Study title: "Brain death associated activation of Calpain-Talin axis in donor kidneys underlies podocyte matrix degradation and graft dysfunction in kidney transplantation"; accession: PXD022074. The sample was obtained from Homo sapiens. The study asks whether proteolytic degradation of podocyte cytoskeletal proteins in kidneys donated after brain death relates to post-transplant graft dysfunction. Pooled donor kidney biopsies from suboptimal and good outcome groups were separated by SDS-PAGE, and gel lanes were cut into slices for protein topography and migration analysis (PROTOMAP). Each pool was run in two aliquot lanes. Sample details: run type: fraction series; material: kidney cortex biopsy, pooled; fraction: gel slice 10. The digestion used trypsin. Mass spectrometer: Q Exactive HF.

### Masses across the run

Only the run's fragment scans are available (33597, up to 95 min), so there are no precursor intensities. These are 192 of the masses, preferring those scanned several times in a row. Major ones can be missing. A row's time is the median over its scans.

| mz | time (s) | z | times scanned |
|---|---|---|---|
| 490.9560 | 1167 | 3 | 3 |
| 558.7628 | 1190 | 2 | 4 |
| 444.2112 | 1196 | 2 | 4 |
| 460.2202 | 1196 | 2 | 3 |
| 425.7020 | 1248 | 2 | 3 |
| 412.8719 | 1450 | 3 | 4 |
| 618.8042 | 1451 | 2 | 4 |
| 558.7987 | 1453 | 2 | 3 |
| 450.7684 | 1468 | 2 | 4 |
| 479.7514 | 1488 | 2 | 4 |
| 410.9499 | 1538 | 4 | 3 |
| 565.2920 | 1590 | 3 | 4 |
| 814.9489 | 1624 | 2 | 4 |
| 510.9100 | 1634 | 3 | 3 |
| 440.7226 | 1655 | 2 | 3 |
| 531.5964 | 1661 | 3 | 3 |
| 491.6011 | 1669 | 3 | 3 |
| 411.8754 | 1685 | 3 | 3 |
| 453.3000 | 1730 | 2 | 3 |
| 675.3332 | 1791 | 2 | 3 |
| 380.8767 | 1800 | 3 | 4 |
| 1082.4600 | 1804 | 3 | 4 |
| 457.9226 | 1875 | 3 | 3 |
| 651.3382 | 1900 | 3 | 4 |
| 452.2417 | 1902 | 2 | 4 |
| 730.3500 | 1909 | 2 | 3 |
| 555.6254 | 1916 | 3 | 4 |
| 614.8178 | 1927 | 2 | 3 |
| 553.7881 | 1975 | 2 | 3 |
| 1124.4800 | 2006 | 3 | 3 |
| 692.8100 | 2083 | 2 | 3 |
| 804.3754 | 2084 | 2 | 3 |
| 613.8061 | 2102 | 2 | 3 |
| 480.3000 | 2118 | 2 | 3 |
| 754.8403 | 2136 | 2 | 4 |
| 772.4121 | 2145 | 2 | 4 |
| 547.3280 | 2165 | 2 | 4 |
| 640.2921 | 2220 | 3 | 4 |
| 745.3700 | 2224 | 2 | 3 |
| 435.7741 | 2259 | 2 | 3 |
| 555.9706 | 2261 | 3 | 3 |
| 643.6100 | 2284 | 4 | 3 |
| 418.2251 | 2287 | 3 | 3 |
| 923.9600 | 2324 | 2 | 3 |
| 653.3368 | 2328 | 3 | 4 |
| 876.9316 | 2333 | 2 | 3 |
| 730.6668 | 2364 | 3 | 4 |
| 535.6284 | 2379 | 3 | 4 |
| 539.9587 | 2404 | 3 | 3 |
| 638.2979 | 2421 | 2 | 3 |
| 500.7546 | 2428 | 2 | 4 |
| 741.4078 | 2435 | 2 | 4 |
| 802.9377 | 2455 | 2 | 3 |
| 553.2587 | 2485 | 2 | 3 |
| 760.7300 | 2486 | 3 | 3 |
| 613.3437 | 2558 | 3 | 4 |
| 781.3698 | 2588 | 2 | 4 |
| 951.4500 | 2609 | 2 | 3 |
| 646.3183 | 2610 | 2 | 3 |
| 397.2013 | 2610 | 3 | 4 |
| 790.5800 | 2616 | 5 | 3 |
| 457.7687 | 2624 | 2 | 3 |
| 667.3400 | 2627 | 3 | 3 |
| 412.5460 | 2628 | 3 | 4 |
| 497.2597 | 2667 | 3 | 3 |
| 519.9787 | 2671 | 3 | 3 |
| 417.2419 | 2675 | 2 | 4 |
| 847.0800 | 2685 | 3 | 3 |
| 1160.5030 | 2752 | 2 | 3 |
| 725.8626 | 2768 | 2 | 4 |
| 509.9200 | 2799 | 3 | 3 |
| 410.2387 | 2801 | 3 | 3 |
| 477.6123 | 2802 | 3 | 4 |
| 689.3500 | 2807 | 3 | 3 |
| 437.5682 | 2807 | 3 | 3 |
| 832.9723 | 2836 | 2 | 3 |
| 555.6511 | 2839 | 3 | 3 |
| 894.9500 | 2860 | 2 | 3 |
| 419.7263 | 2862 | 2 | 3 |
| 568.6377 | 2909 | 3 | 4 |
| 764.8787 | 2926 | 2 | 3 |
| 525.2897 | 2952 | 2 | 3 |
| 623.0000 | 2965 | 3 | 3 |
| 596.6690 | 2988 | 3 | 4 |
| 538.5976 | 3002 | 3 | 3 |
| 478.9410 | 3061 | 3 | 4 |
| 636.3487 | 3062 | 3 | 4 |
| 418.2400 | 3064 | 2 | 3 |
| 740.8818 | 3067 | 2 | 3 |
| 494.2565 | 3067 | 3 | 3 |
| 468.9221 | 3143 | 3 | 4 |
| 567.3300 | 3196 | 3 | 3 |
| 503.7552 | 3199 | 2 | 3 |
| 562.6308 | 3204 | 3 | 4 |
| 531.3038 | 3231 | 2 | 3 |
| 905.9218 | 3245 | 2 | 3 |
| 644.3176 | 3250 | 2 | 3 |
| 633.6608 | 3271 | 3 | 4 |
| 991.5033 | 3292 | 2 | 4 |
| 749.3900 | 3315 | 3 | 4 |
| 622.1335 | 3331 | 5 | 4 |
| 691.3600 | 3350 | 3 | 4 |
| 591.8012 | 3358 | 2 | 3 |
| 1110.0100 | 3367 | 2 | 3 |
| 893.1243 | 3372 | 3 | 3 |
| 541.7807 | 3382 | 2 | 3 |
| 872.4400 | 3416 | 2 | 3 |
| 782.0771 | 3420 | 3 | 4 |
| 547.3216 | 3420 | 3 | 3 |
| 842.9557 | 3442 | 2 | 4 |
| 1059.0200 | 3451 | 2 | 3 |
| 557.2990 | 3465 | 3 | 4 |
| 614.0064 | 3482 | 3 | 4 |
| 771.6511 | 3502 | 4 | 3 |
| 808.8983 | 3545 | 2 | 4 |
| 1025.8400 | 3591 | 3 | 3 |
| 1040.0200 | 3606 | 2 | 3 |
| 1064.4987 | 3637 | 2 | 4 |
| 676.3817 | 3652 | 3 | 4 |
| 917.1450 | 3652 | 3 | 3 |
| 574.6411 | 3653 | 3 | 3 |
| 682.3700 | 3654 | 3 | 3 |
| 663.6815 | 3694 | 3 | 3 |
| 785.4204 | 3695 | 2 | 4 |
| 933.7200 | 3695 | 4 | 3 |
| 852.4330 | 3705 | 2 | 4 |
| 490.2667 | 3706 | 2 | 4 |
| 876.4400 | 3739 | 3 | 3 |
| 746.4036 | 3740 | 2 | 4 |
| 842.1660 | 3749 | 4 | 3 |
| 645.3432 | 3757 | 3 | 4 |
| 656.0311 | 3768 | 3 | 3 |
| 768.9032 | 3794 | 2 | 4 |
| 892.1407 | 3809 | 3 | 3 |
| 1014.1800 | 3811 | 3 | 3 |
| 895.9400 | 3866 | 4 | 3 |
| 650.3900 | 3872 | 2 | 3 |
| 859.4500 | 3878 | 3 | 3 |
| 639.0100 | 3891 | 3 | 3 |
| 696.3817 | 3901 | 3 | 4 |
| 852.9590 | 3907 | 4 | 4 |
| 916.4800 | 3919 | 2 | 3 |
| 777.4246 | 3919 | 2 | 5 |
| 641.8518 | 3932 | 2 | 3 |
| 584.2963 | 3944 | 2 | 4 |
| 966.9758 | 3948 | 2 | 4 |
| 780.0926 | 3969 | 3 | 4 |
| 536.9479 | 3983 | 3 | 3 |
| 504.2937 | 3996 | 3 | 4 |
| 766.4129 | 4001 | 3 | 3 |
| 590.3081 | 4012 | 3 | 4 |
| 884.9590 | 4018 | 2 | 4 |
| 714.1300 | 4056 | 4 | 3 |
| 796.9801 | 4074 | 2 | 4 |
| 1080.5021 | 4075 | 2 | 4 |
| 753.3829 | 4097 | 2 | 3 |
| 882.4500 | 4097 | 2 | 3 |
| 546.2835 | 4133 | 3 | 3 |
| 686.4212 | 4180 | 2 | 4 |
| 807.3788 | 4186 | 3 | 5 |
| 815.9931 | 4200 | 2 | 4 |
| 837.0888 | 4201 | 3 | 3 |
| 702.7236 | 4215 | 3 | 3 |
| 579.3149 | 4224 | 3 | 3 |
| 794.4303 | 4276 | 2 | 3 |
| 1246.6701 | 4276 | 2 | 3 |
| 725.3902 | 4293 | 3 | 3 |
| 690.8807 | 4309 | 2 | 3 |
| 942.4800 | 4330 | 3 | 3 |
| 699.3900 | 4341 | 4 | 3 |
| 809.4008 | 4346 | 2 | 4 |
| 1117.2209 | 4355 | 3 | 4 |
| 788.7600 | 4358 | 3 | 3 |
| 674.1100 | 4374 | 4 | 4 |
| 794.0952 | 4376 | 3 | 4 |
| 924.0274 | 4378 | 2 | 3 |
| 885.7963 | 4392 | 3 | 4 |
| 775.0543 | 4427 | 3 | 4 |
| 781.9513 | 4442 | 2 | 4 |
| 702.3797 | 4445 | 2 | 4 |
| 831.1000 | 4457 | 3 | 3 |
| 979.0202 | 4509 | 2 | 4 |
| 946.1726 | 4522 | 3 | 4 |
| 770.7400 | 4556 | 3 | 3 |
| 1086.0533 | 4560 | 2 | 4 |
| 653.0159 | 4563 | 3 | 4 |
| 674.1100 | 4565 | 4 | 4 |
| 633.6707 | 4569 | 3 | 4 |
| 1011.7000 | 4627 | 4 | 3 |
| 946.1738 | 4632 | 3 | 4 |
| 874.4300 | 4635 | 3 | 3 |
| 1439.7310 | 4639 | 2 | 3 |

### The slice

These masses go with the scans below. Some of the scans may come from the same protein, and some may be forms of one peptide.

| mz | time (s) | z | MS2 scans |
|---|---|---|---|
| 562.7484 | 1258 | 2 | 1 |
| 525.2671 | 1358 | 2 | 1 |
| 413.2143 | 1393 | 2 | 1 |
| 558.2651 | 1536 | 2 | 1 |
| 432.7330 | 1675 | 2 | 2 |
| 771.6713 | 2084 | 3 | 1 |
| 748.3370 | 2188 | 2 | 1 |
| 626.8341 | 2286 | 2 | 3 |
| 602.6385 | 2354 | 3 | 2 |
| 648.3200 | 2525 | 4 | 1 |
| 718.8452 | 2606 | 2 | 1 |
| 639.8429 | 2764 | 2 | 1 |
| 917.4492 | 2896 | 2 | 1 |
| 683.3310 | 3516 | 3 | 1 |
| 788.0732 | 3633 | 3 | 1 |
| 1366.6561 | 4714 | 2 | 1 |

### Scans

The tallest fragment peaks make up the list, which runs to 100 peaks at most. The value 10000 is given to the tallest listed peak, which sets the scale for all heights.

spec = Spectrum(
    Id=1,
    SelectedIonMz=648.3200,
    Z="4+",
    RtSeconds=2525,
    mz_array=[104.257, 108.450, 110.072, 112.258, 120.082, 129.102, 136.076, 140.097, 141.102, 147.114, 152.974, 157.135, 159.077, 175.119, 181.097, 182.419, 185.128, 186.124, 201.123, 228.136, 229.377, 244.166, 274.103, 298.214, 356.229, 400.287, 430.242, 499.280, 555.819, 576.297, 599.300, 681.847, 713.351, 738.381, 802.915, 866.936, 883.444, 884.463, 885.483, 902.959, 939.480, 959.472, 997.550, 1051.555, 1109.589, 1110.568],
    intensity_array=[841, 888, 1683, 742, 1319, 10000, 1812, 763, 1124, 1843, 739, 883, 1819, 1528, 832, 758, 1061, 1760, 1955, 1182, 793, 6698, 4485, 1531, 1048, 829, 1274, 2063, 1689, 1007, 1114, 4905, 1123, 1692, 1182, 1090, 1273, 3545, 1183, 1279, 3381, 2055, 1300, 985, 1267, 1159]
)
What each peak is: 175.119 [y1], 430.242 [y4], 681.847 [y12²⁺], 738.381 [y13²⁺], 866.936 [y15²⁺], 959.472 [y17²⁺], 159.077 [b2], 274.103 [b3], 110.072 [immonium H]
Interpretation: TGDLGDINAEQLPGREHLNEPGTR as its M+1 isotope 0.45 or TGDLGDINAEQ[Deamidated]LPGREHLNEPGTR 0.30 or TGDLGDIN[Deamidated]AEQLPGREHLNEPGTR 0.15

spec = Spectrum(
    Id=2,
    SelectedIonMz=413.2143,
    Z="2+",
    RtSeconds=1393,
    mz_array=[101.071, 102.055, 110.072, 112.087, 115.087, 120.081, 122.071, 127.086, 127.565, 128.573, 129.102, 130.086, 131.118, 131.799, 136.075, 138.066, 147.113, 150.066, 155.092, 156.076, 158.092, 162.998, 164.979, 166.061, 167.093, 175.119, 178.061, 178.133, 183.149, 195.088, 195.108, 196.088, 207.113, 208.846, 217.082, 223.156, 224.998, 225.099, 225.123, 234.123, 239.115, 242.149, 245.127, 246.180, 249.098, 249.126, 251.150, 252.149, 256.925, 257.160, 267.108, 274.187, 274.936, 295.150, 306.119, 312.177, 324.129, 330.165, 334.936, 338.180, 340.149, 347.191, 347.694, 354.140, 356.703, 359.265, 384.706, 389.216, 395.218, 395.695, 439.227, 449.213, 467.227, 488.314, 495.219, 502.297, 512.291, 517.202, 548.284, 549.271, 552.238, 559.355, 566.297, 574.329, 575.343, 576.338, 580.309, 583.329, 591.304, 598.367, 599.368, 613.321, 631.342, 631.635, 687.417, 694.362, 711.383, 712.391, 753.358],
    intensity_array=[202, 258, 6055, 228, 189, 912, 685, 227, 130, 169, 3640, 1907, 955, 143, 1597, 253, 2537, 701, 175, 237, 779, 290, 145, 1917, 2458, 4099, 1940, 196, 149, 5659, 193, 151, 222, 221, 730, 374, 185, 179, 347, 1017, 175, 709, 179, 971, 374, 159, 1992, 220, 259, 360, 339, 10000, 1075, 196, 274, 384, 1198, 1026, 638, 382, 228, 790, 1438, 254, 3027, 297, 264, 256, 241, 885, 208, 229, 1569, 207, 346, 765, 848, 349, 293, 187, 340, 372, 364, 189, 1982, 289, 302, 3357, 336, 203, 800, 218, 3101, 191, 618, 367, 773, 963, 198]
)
What each peak is: 175.119 [y1], 274.187 [y2], 389.216 [y3], 502.297 [y4], 631.342 [y5], 384.706 [y6²⁺], 195.088 [b2], 324.129 [b3], 552.238 [b5], 158.092 [y1-NH3], 257.160 [y2-NH3], 613.321 [y5-H2O], 306.119 [b3-H2O], 167.093 [a2], 495.219 [HELD internal], 102.055 [immonium E], 110.072 [immonium H], 112.087 [immonium R-NH3]
Interpretation: GHELDVR 0.99

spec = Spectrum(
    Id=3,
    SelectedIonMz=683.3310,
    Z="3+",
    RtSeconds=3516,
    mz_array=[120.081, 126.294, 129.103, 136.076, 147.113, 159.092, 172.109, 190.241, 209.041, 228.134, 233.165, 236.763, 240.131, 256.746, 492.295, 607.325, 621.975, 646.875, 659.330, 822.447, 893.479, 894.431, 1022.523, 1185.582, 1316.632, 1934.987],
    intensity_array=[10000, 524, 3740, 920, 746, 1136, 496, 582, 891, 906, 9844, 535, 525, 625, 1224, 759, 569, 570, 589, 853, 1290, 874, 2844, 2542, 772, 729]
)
What each peak is: 492.295 [y4], 607.325 [y5], 822.447 [y7], 893.479 [y8], 1022.523 [y9], 1185.582 [y10], 1316.632 [y11], 894.431 [y15²⁺], 233.165 [a2], 228.134 [LN internal], 120.081 [immonium F], 136.076 [immonium Y]
Interpretation: FIEDLNMYEASKDGLFR 0.99

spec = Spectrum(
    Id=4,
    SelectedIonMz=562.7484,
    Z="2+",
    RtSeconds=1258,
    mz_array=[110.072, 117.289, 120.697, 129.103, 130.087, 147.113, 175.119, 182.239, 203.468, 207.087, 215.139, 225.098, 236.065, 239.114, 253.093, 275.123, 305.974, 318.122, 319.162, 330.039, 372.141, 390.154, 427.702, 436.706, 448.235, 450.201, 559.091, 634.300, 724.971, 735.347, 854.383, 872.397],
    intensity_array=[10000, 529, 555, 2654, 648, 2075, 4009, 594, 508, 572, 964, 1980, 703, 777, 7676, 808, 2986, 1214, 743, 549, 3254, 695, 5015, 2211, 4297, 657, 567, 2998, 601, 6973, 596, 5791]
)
What each peak is: 175.119 [y1], 448.235 [y3], 634.300 [y5], 735.347 [y6], 872.397 [y7], 436.706 [y7²⁺], 253.093 [b2], 390.154 [b3], 318.122 [y2-NH3], 854.383 [y7-H2O], 427.702 [y7-H2O²⁺], 372.141 [b3-H2O], 225.098 [a2], 239.114 [HT internal], 275.123 [HH internal], 110.072 [immonium H]
Interpretation: DHHTADLC[Carbamidomethyl]R 0.99

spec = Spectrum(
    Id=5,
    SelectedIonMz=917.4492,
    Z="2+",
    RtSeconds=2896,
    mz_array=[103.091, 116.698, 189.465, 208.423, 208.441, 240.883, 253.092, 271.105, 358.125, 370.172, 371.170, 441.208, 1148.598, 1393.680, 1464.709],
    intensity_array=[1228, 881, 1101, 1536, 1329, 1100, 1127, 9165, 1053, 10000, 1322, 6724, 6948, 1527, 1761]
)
What each peak is: 1148.598 [y10], 1393.680 [y12], 1464.709 [y13], 271.105 [b2], 370.172 [b3], 441.208 [b4], 253.092 [b2-H2O]
Interpretation: [Formyl]-NQVAMNPTNTVFDAKR 0.40

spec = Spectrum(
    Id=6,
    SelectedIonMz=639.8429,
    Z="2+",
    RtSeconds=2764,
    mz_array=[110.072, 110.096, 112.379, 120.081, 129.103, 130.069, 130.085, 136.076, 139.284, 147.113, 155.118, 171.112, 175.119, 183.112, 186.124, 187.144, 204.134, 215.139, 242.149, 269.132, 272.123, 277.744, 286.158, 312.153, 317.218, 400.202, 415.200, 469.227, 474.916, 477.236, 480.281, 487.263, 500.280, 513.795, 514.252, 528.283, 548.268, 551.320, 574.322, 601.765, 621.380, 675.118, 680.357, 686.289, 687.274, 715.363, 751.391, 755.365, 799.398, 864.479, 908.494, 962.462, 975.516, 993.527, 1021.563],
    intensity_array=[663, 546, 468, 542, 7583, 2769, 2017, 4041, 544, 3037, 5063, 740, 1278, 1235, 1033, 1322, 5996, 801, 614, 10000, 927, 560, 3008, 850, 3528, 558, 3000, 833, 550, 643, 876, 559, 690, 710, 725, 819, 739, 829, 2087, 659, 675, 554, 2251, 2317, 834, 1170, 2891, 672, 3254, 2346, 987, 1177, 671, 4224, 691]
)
What each peak is: 147.113 [y1], 204.134 [y2], 317.218 [y3], 480.281 [y4], 551.320 [y5], 680.357 [y6], 751.391 [y7], 864.479 [y8], 993.527 [y9], 286.158 [b2], 415.200 [b3], 528.283 [b4], 799.398 [b7], 400.202 [b7²⁺], 962.462 [b8], 129.103 [y1-H2O], 130.085 [y1-NH3], 186.124 [y2-H2O], 975.516 [y9-H2O], 269.132 [b2-NH3], 130.069 [a1], 171.112 [LG internal], 272.123 [AEA internal], 477.236 [EAYL internal], 136.076 [immonium Y]
Interpretation: [Delta:H(2)C(2)]-MKEIAEAYLGK 0.85

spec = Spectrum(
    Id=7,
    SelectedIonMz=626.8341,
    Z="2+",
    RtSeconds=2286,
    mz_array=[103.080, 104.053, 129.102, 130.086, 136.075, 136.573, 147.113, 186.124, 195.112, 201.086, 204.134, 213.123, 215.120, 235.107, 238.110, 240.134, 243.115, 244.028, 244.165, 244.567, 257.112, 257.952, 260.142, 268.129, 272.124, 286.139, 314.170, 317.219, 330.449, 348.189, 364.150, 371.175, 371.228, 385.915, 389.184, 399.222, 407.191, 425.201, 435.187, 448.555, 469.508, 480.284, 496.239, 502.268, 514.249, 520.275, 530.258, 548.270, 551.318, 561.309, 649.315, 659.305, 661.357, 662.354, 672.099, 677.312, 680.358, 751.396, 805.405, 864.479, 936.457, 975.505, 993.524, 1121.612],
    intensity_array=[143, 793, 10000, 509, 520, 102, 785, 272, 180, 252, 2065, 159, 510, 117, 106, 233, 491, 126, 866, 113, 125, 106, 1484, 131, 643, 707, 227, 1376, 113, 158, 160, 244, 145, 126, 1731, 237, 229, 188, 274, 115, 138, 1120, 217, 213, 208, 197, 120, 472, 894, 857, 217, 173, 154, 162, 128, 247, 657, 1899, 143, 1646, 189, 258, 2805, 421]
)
Compared with scan 6, this peptide measures about 26.02 Da lighter. Shared peaks include that scan's y2, y3, y4, y5, y6, y7, y8 and y9. Shifted by that mass: scan 6's b2 to 260.142, b3 to 389.184, b4 to 502.268, b8 to 936.457.
What each peak is: 147.113 [y1], 204.134 [y2], 317.219 [y3], 480.284 [y4], 551.318 [y5], 680.358 [y6], 751.396 [y7], 864.479 [y8], 993.524 [y9], 1121.612 [y10], 561.309 [y10²⁺], 260.142 [b2], 389.184 [b3], 502.268 [b4], 936.457 [b8], 129.102 [y1-H2O], 130.086 [y1-NH3], 186.124 [y2-H2O], 662.354 [y6-H2O], 975.505 [y9-H2O], 243.115 [b2-NH3], 371.175 [b3-H2O], 201.086 [AE internal], 235.107 [AY internal], 272.124 [AEA internal], 314.170 [EIA internal], 348.189 [AYL internal], 364.150 [EAY internal], 371.228 [KEI internal], 435.187 [AEAY internal], 104.053 [immonium M], 136.075 [immonium Y]
Interpretation: MKEIAEAYLGK 0.99

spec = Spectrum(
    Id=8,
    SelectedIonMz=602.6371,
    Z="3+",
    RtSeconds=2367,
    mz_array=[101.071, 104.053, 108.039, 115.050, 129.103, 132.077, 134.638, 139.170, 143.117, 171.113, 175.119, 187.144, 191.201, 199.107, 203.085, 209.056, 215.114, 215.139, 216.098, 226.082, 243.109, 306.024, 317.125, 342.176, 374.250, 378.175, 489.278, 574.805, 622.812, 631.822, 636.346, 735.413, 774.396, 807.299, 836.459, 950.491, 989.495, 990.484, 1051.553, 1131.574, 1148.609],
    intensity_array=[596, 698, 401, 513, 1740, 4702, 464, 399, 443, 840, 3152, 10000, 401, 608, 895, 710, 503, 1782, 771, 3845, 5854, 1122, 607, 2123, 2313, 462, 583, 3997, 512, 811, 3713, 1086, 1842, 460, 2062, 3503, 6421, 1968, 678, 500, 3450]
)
What each peak is: 175.119 [y1], 374.250 [y3], 489.278 [y4], 636.346 [y5], 735.413 [y6], 836.459 [y7], 950.491 [y8], 1051.553 [y9], 1148.609 [y10], 574.805 [y10²⁺], 631.822 [y11²⁺], 243.109 [b2], 342.176 [b3], 1131.574 [y10-NH3], 622.812 [y11-H2O²⁺], 226.082 [b2-NH3], 215.114 [a2], 143.117 [VA-CO internal], 171.113 [VA internal], 199.107 [PT internal], 203.085 [AM internal], 216.098 [TN internal], 317.125 [AMN internal], 101.071 [immonium Q], 104.053 [immonium M]
Interpretation: NQVAMNPTNTVFDAKR 0.99

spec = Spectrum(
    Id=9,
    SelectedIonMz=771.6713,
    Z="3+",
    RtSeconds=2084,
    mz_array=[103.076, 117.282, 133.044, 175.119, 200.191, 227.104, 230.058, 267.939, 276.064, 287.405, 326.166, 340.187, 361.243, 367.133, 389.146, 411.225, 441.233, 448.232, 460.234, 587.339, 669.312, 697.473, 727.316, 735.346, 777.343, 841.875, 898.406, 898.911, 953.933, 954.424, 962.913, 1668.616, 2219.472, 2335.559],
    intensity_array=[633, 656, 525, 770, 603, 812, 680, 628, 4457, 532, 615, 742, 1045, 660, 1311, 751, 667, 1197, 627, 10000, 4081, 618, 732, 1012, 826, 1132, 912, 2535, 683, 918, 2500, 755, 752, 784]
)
Compared with scan 4, this peptide measures about 1188.51 Da heavier. The peaks in common include that scan's y1, y3 and y6.
What each peak is: 175.119 [y1], 448.232 [y3], 735.346 [y6], 669.312 [y11²⁺], 777.343 [y13²⁺], 841.875 [y14²⁺], 898.406 [y15²⁺], 962.913 [y16²⁺], 276.064 [b2], 389.146 [b3], 953.933 [y16-H2O²⁺], 954.424 [y16-NH3²⁺], 133.044 [a1]
Interpretation: C[Carbamidomethyl]DLELETN[Deamidated]GRDHHTADLC[Carbamidomethyl]R 0.98

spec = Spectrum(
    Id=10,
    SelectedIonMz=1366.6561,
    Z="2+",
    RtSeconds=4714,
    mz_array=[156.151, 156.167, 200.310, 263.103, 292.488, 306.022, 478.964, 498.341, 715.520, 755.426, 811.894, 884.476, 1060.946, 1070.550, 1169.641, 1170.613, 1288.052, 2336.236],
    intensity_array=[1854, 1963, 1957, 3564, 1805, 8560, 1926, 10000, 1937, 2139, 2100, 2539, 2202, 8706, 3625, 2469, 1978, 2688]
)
What each peak is: 498.341 [y4], 755.426 [y6], 884.476 [y7], 1070.550 [y8], 1169.641 [y9], 263.103 [b2]
Interpretation: DFVEAPSQM[Oxidation]LENWVWEQEPLLR 0.90

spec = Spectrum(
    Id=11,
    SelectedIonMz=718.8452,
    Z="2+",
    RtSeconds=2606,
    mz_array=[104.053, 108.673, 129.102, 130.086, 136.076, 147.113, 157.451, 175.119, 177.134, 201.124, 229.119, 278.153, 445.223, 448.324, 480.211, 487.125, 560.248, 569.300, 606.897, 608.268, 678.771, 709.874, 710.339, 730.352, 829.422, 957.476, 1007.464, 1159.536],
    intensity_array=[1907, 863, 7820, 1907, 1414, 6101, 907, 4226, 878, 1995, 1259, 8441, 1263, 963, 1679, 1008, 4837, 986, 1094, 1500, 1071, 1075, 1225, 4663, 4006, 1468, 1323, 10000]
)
What each peak is: 147.113 [y1], 278.153 [y2], 480.211 [y4], 608.268 [y5], 445.223 [b3], 560.248 [b4], 730.352 [b6], 829.422 [b7], 957.476 [b8], 1159.536 [b10], 129.102 [y1-H2O], 130.086 [y1-NH3], 710.339 [precursor-NH3²⁺], 104.053 [immonium M]
Interpretation: [Delta:H(2)C(2)]-RFDDAVVQSDMK 0.85

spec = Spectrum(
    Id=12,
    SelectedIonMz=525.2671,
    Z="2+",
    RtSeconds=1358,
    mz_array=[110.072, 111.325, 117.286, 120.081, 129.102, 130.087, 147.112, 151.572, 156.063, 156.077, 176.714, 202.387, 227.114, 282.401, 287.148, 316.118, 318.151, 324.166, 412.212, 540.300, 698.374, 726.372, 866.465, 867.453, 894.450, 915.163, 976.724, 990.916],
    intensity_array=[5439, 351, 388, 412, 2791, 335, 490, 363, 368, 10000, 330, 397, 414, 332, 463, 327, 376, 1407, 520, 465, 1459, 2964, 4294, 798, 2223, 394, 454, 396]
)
What each peak is: 156.077 [y1], 227.114 [y2], 324.166 [y3], 540.300 [b4], 726.372 [b6], 412.212 [b7²⁺], 894.450 [b8], 287.148 [b2-NH3], 698.374 [a6], 866.465 [a8], 110.072 [immonium H], 120.081 [immonium F]
Interpretation: FRVHGEPAH 0.98

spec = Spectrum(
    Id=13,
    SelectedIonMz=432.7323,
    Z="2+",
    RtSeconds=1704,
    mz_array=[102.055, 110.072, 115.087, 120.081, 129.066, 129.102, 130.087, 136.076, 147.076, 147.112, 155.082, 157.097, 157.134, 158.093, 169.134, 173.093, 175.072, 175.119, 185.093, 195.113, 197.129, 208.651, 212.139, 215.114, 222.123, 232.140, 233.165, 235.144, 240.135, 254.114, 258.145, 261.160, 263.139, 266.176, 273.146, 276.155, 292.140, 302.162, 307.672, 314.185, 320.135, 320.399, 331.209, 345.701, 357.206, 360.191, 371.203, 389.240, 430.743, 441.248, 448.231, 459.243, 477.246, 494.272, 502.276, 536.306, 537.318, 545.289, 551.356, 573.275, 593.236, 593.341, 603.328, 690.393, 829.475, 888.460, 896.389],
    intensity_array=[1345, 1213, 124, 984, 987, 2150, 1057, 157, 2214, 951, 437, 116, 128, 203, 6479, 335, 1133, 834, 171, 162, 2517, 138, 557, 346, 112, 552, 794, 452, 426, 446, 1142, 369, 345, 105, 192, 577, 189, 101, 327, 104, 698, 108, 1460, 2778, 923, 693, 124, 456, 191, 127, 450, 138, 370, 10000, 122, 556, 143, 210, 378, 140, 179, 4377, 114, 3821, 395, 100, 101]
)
What each peak is: 175.119 [y1], 232.140 [y2], 331.209 [y3], 494.272 [y4], 593.341 [y5], 690.393 [y6], 345.701 [y6²⁺], 175.072 [b2], 158.093 [y1-NH3], 215.114 [y2-NH3], 314.185 [y3-NH3], 477.246 [y4-NH3], 254.114 [b3-H2O], 147.076 [a2], 129.102 [VG-CO internal], 157.097 [VG internal], 169.134 [PV-CO internal], 185.093 [SP internal], 197.129 [PV internal], 235.144 [VY-CO internal], 263.139 [VY internal], 360.191 [PVY internal], 136.076 [immonium Y]
Interpretation: SSPVYVGR 0.99

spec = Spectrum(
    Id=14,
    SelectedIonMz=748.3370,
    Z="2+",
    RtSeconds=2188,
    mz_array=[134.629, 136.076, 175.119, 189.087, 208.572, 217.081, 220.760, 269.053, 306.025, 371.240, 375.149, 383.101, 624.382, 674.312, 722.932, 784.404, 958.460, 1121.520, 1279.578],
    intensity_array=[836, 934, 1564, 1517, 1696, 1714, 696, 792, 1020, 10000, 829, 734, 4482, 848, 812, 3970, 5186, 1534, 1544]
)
What each peak is: 175.119 [y1], 371.240 [y3], 624.382 [y6], 784.404 [y7], 958.460 [y8], 1121.520 [y9], 1279.578 [y11], 217.081 [b2], 375.149 [b4], 189.087 [a2], 136.076 [immonium Y]
Interpretation: SEGTYC[Propionamide]C[Carbamidomethyl]GPVPVR 0.90

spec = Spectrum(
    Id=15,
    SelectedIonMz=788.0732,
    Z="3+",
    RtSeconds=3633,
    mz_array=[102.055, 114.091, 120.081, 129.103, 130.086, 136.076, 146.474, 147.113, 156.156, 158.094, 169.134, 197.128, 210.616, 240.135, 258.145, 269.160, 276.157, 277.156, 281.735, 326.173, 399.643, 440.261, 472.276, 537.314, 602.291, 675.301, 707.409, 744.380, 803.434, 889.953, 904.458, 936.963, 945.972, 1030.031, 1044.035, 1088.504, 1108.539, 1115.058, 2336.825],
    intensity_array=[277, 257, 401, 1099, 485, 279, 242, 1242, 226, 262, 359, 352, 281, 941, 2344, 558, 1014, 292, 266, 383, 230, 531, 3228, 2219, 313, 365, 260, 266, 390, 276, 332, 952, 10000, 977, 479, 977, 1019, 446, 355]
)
What each peak is: 147.113 [y1], 276.157 [y2], 472.276 [y4], 675.301 [b5], 1088.504 [b9], 945.972 [b16²⁺], 1044.035 [b18²⁺], 1108.539 [b19²⁺], 129.103 [y1-H2O], 130.086 [y1-NH3], 258.145 [y2-H2O], 936.963 [b16-H2O²⁺], 169.134 [PV-CO internal], 197.128 [PV internal], 326.173 [LDP internal], 102.055 [immonium E], 120.081 [immonium F]
Interpretation: [Acetyl]-ARFEELNADLFRGTLDPVEK 0.30

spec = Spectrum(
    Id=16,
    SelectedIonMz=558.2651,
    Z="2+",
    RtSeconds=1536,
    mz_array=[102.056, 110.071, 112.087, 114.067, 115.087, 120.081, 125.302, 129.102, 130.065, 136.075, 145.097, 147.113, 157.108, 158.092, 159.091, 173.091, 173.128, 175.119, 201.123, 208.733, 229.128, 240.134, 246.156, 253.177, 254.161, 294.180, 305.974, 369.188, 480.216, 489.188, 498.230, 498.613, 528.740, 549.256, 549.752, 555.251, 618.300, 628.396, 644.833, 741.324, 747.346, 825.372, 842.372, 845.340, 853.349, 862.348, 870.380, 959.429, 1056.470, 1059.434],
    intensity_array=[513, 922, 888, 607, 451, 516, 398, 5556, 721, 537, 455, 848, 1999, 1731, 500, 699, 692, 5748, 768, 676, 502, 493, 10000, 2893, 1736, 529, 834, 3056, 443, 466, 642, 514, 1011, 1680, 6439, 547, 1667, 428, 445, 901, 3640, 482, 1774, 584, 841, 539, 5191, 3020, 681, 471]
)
What each peak is: 175.119 [y1], 246.156 [y2], 618.300 [y5], 747.346 [y6], 959.429 [y8], 480.216 [y8²⁺], 254.161 [b2], 369.188 [b3], 498.230 [b4], 555.251 [b5], 741.324 [b6], 870.380 [b7], 157.108 [y1-H2O], 158.092 [y1-NH3], 229.128 [y2-NH3], 845.340 [y7-NH3], 853.349 [b7-NH3], 549.256 [precursor-H2O²⁺], 549.752 [precursor-NH3²⁺], 102.056 [immonium E], 112.087 [immonium R-NH3], 159.091 [immonium W]
Interpretation: RPDEGWEAR 0.99

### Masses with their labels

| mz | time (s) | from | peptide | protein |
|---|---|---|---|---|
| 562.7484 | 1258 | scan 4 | DHHTADLC[Carbamidomethyl]R | TGM2 |
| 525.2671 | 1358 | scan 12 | FRVHGEPAH | SUN2 |
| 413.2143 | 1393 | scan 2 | GHELDVR | PLAA |
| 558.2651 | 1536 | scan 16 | RPDEGWEAR | SUN2 |
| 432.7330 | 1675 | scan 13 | SSPVYVGR | TGM2 |
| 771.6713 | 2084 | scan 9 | C[Carbamidomethyl]DLELETN[Deamidated]GRDHHTADLC[Carbamidomethyl]R | TGM2 |
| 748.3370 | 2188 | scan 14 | SEGTYC[Propionamide]C[Carbamidomethyl]GPVPVR | TGM2 |
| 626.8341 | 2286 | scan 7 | MKEIAEAYLGK | HSPA8 |
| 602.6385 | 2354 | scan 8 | NQVAMNPTNTVFDAKR | HSPA8 |
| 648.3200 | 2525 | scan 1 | TGDLGDINAEQLPGREHLNEPGTR as its M+1 isotope (modification uncertain) | PLAA |
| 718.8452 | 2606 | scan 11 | [Delta:H(2)C(2)]-RFDDAVVQSDMK | HSPA8 |
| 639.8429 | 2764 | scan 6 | [Delta:H(2)C(2)]-MKEIAEAYLGK | HSPA8 |
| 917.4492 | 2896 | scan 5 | [Formyl]-NQVAMNPTNTVFDAKR (only a guess) | HSPA8, if the peptide is right |
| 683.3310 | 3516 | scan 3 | FIEDLNMYEASKDGLFR | LIMD1 |
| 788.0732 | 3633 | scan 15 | [Acetyl]-ARFEELNADLFRGTLDPVEK (only a guess) | HSPA8, if the peptide is right |
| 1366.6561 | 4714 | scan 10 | DFVEAPSQM[Oxidation]LENWVWEQEPLLR | THOP1 |

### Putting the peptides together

- Scans 1 and 2: 2 peptides of Phospholipase A-2-activating protein (PLAA, Q9Y263). These scans cover residues 16-22 and 326-349 of its 795 residues.
- Scans 4, 9, 13 and 14: 4 peptides of Protein-glutamine gamma-glutamyltransferase 2 (TGM2, P21980). These scans cover residues 10-28, 215-222 and 365-377 of its 687 residues.
- Scans 6, 7, 8 and 11: 3 peptides of Heat shock cognate 71 kDa protein (HSPA8, P11142). These scans cover residues 57-72, 77-88 and 127-137 of its 646 residues. Scans 5 and 15 may belong here too.
- Scans 12 and 16: 2 peptides of SUN domain-containing protein 2 (SUN2, Q9UH99). These scans cover residues 256-264 and 709-717 of its 717 residues.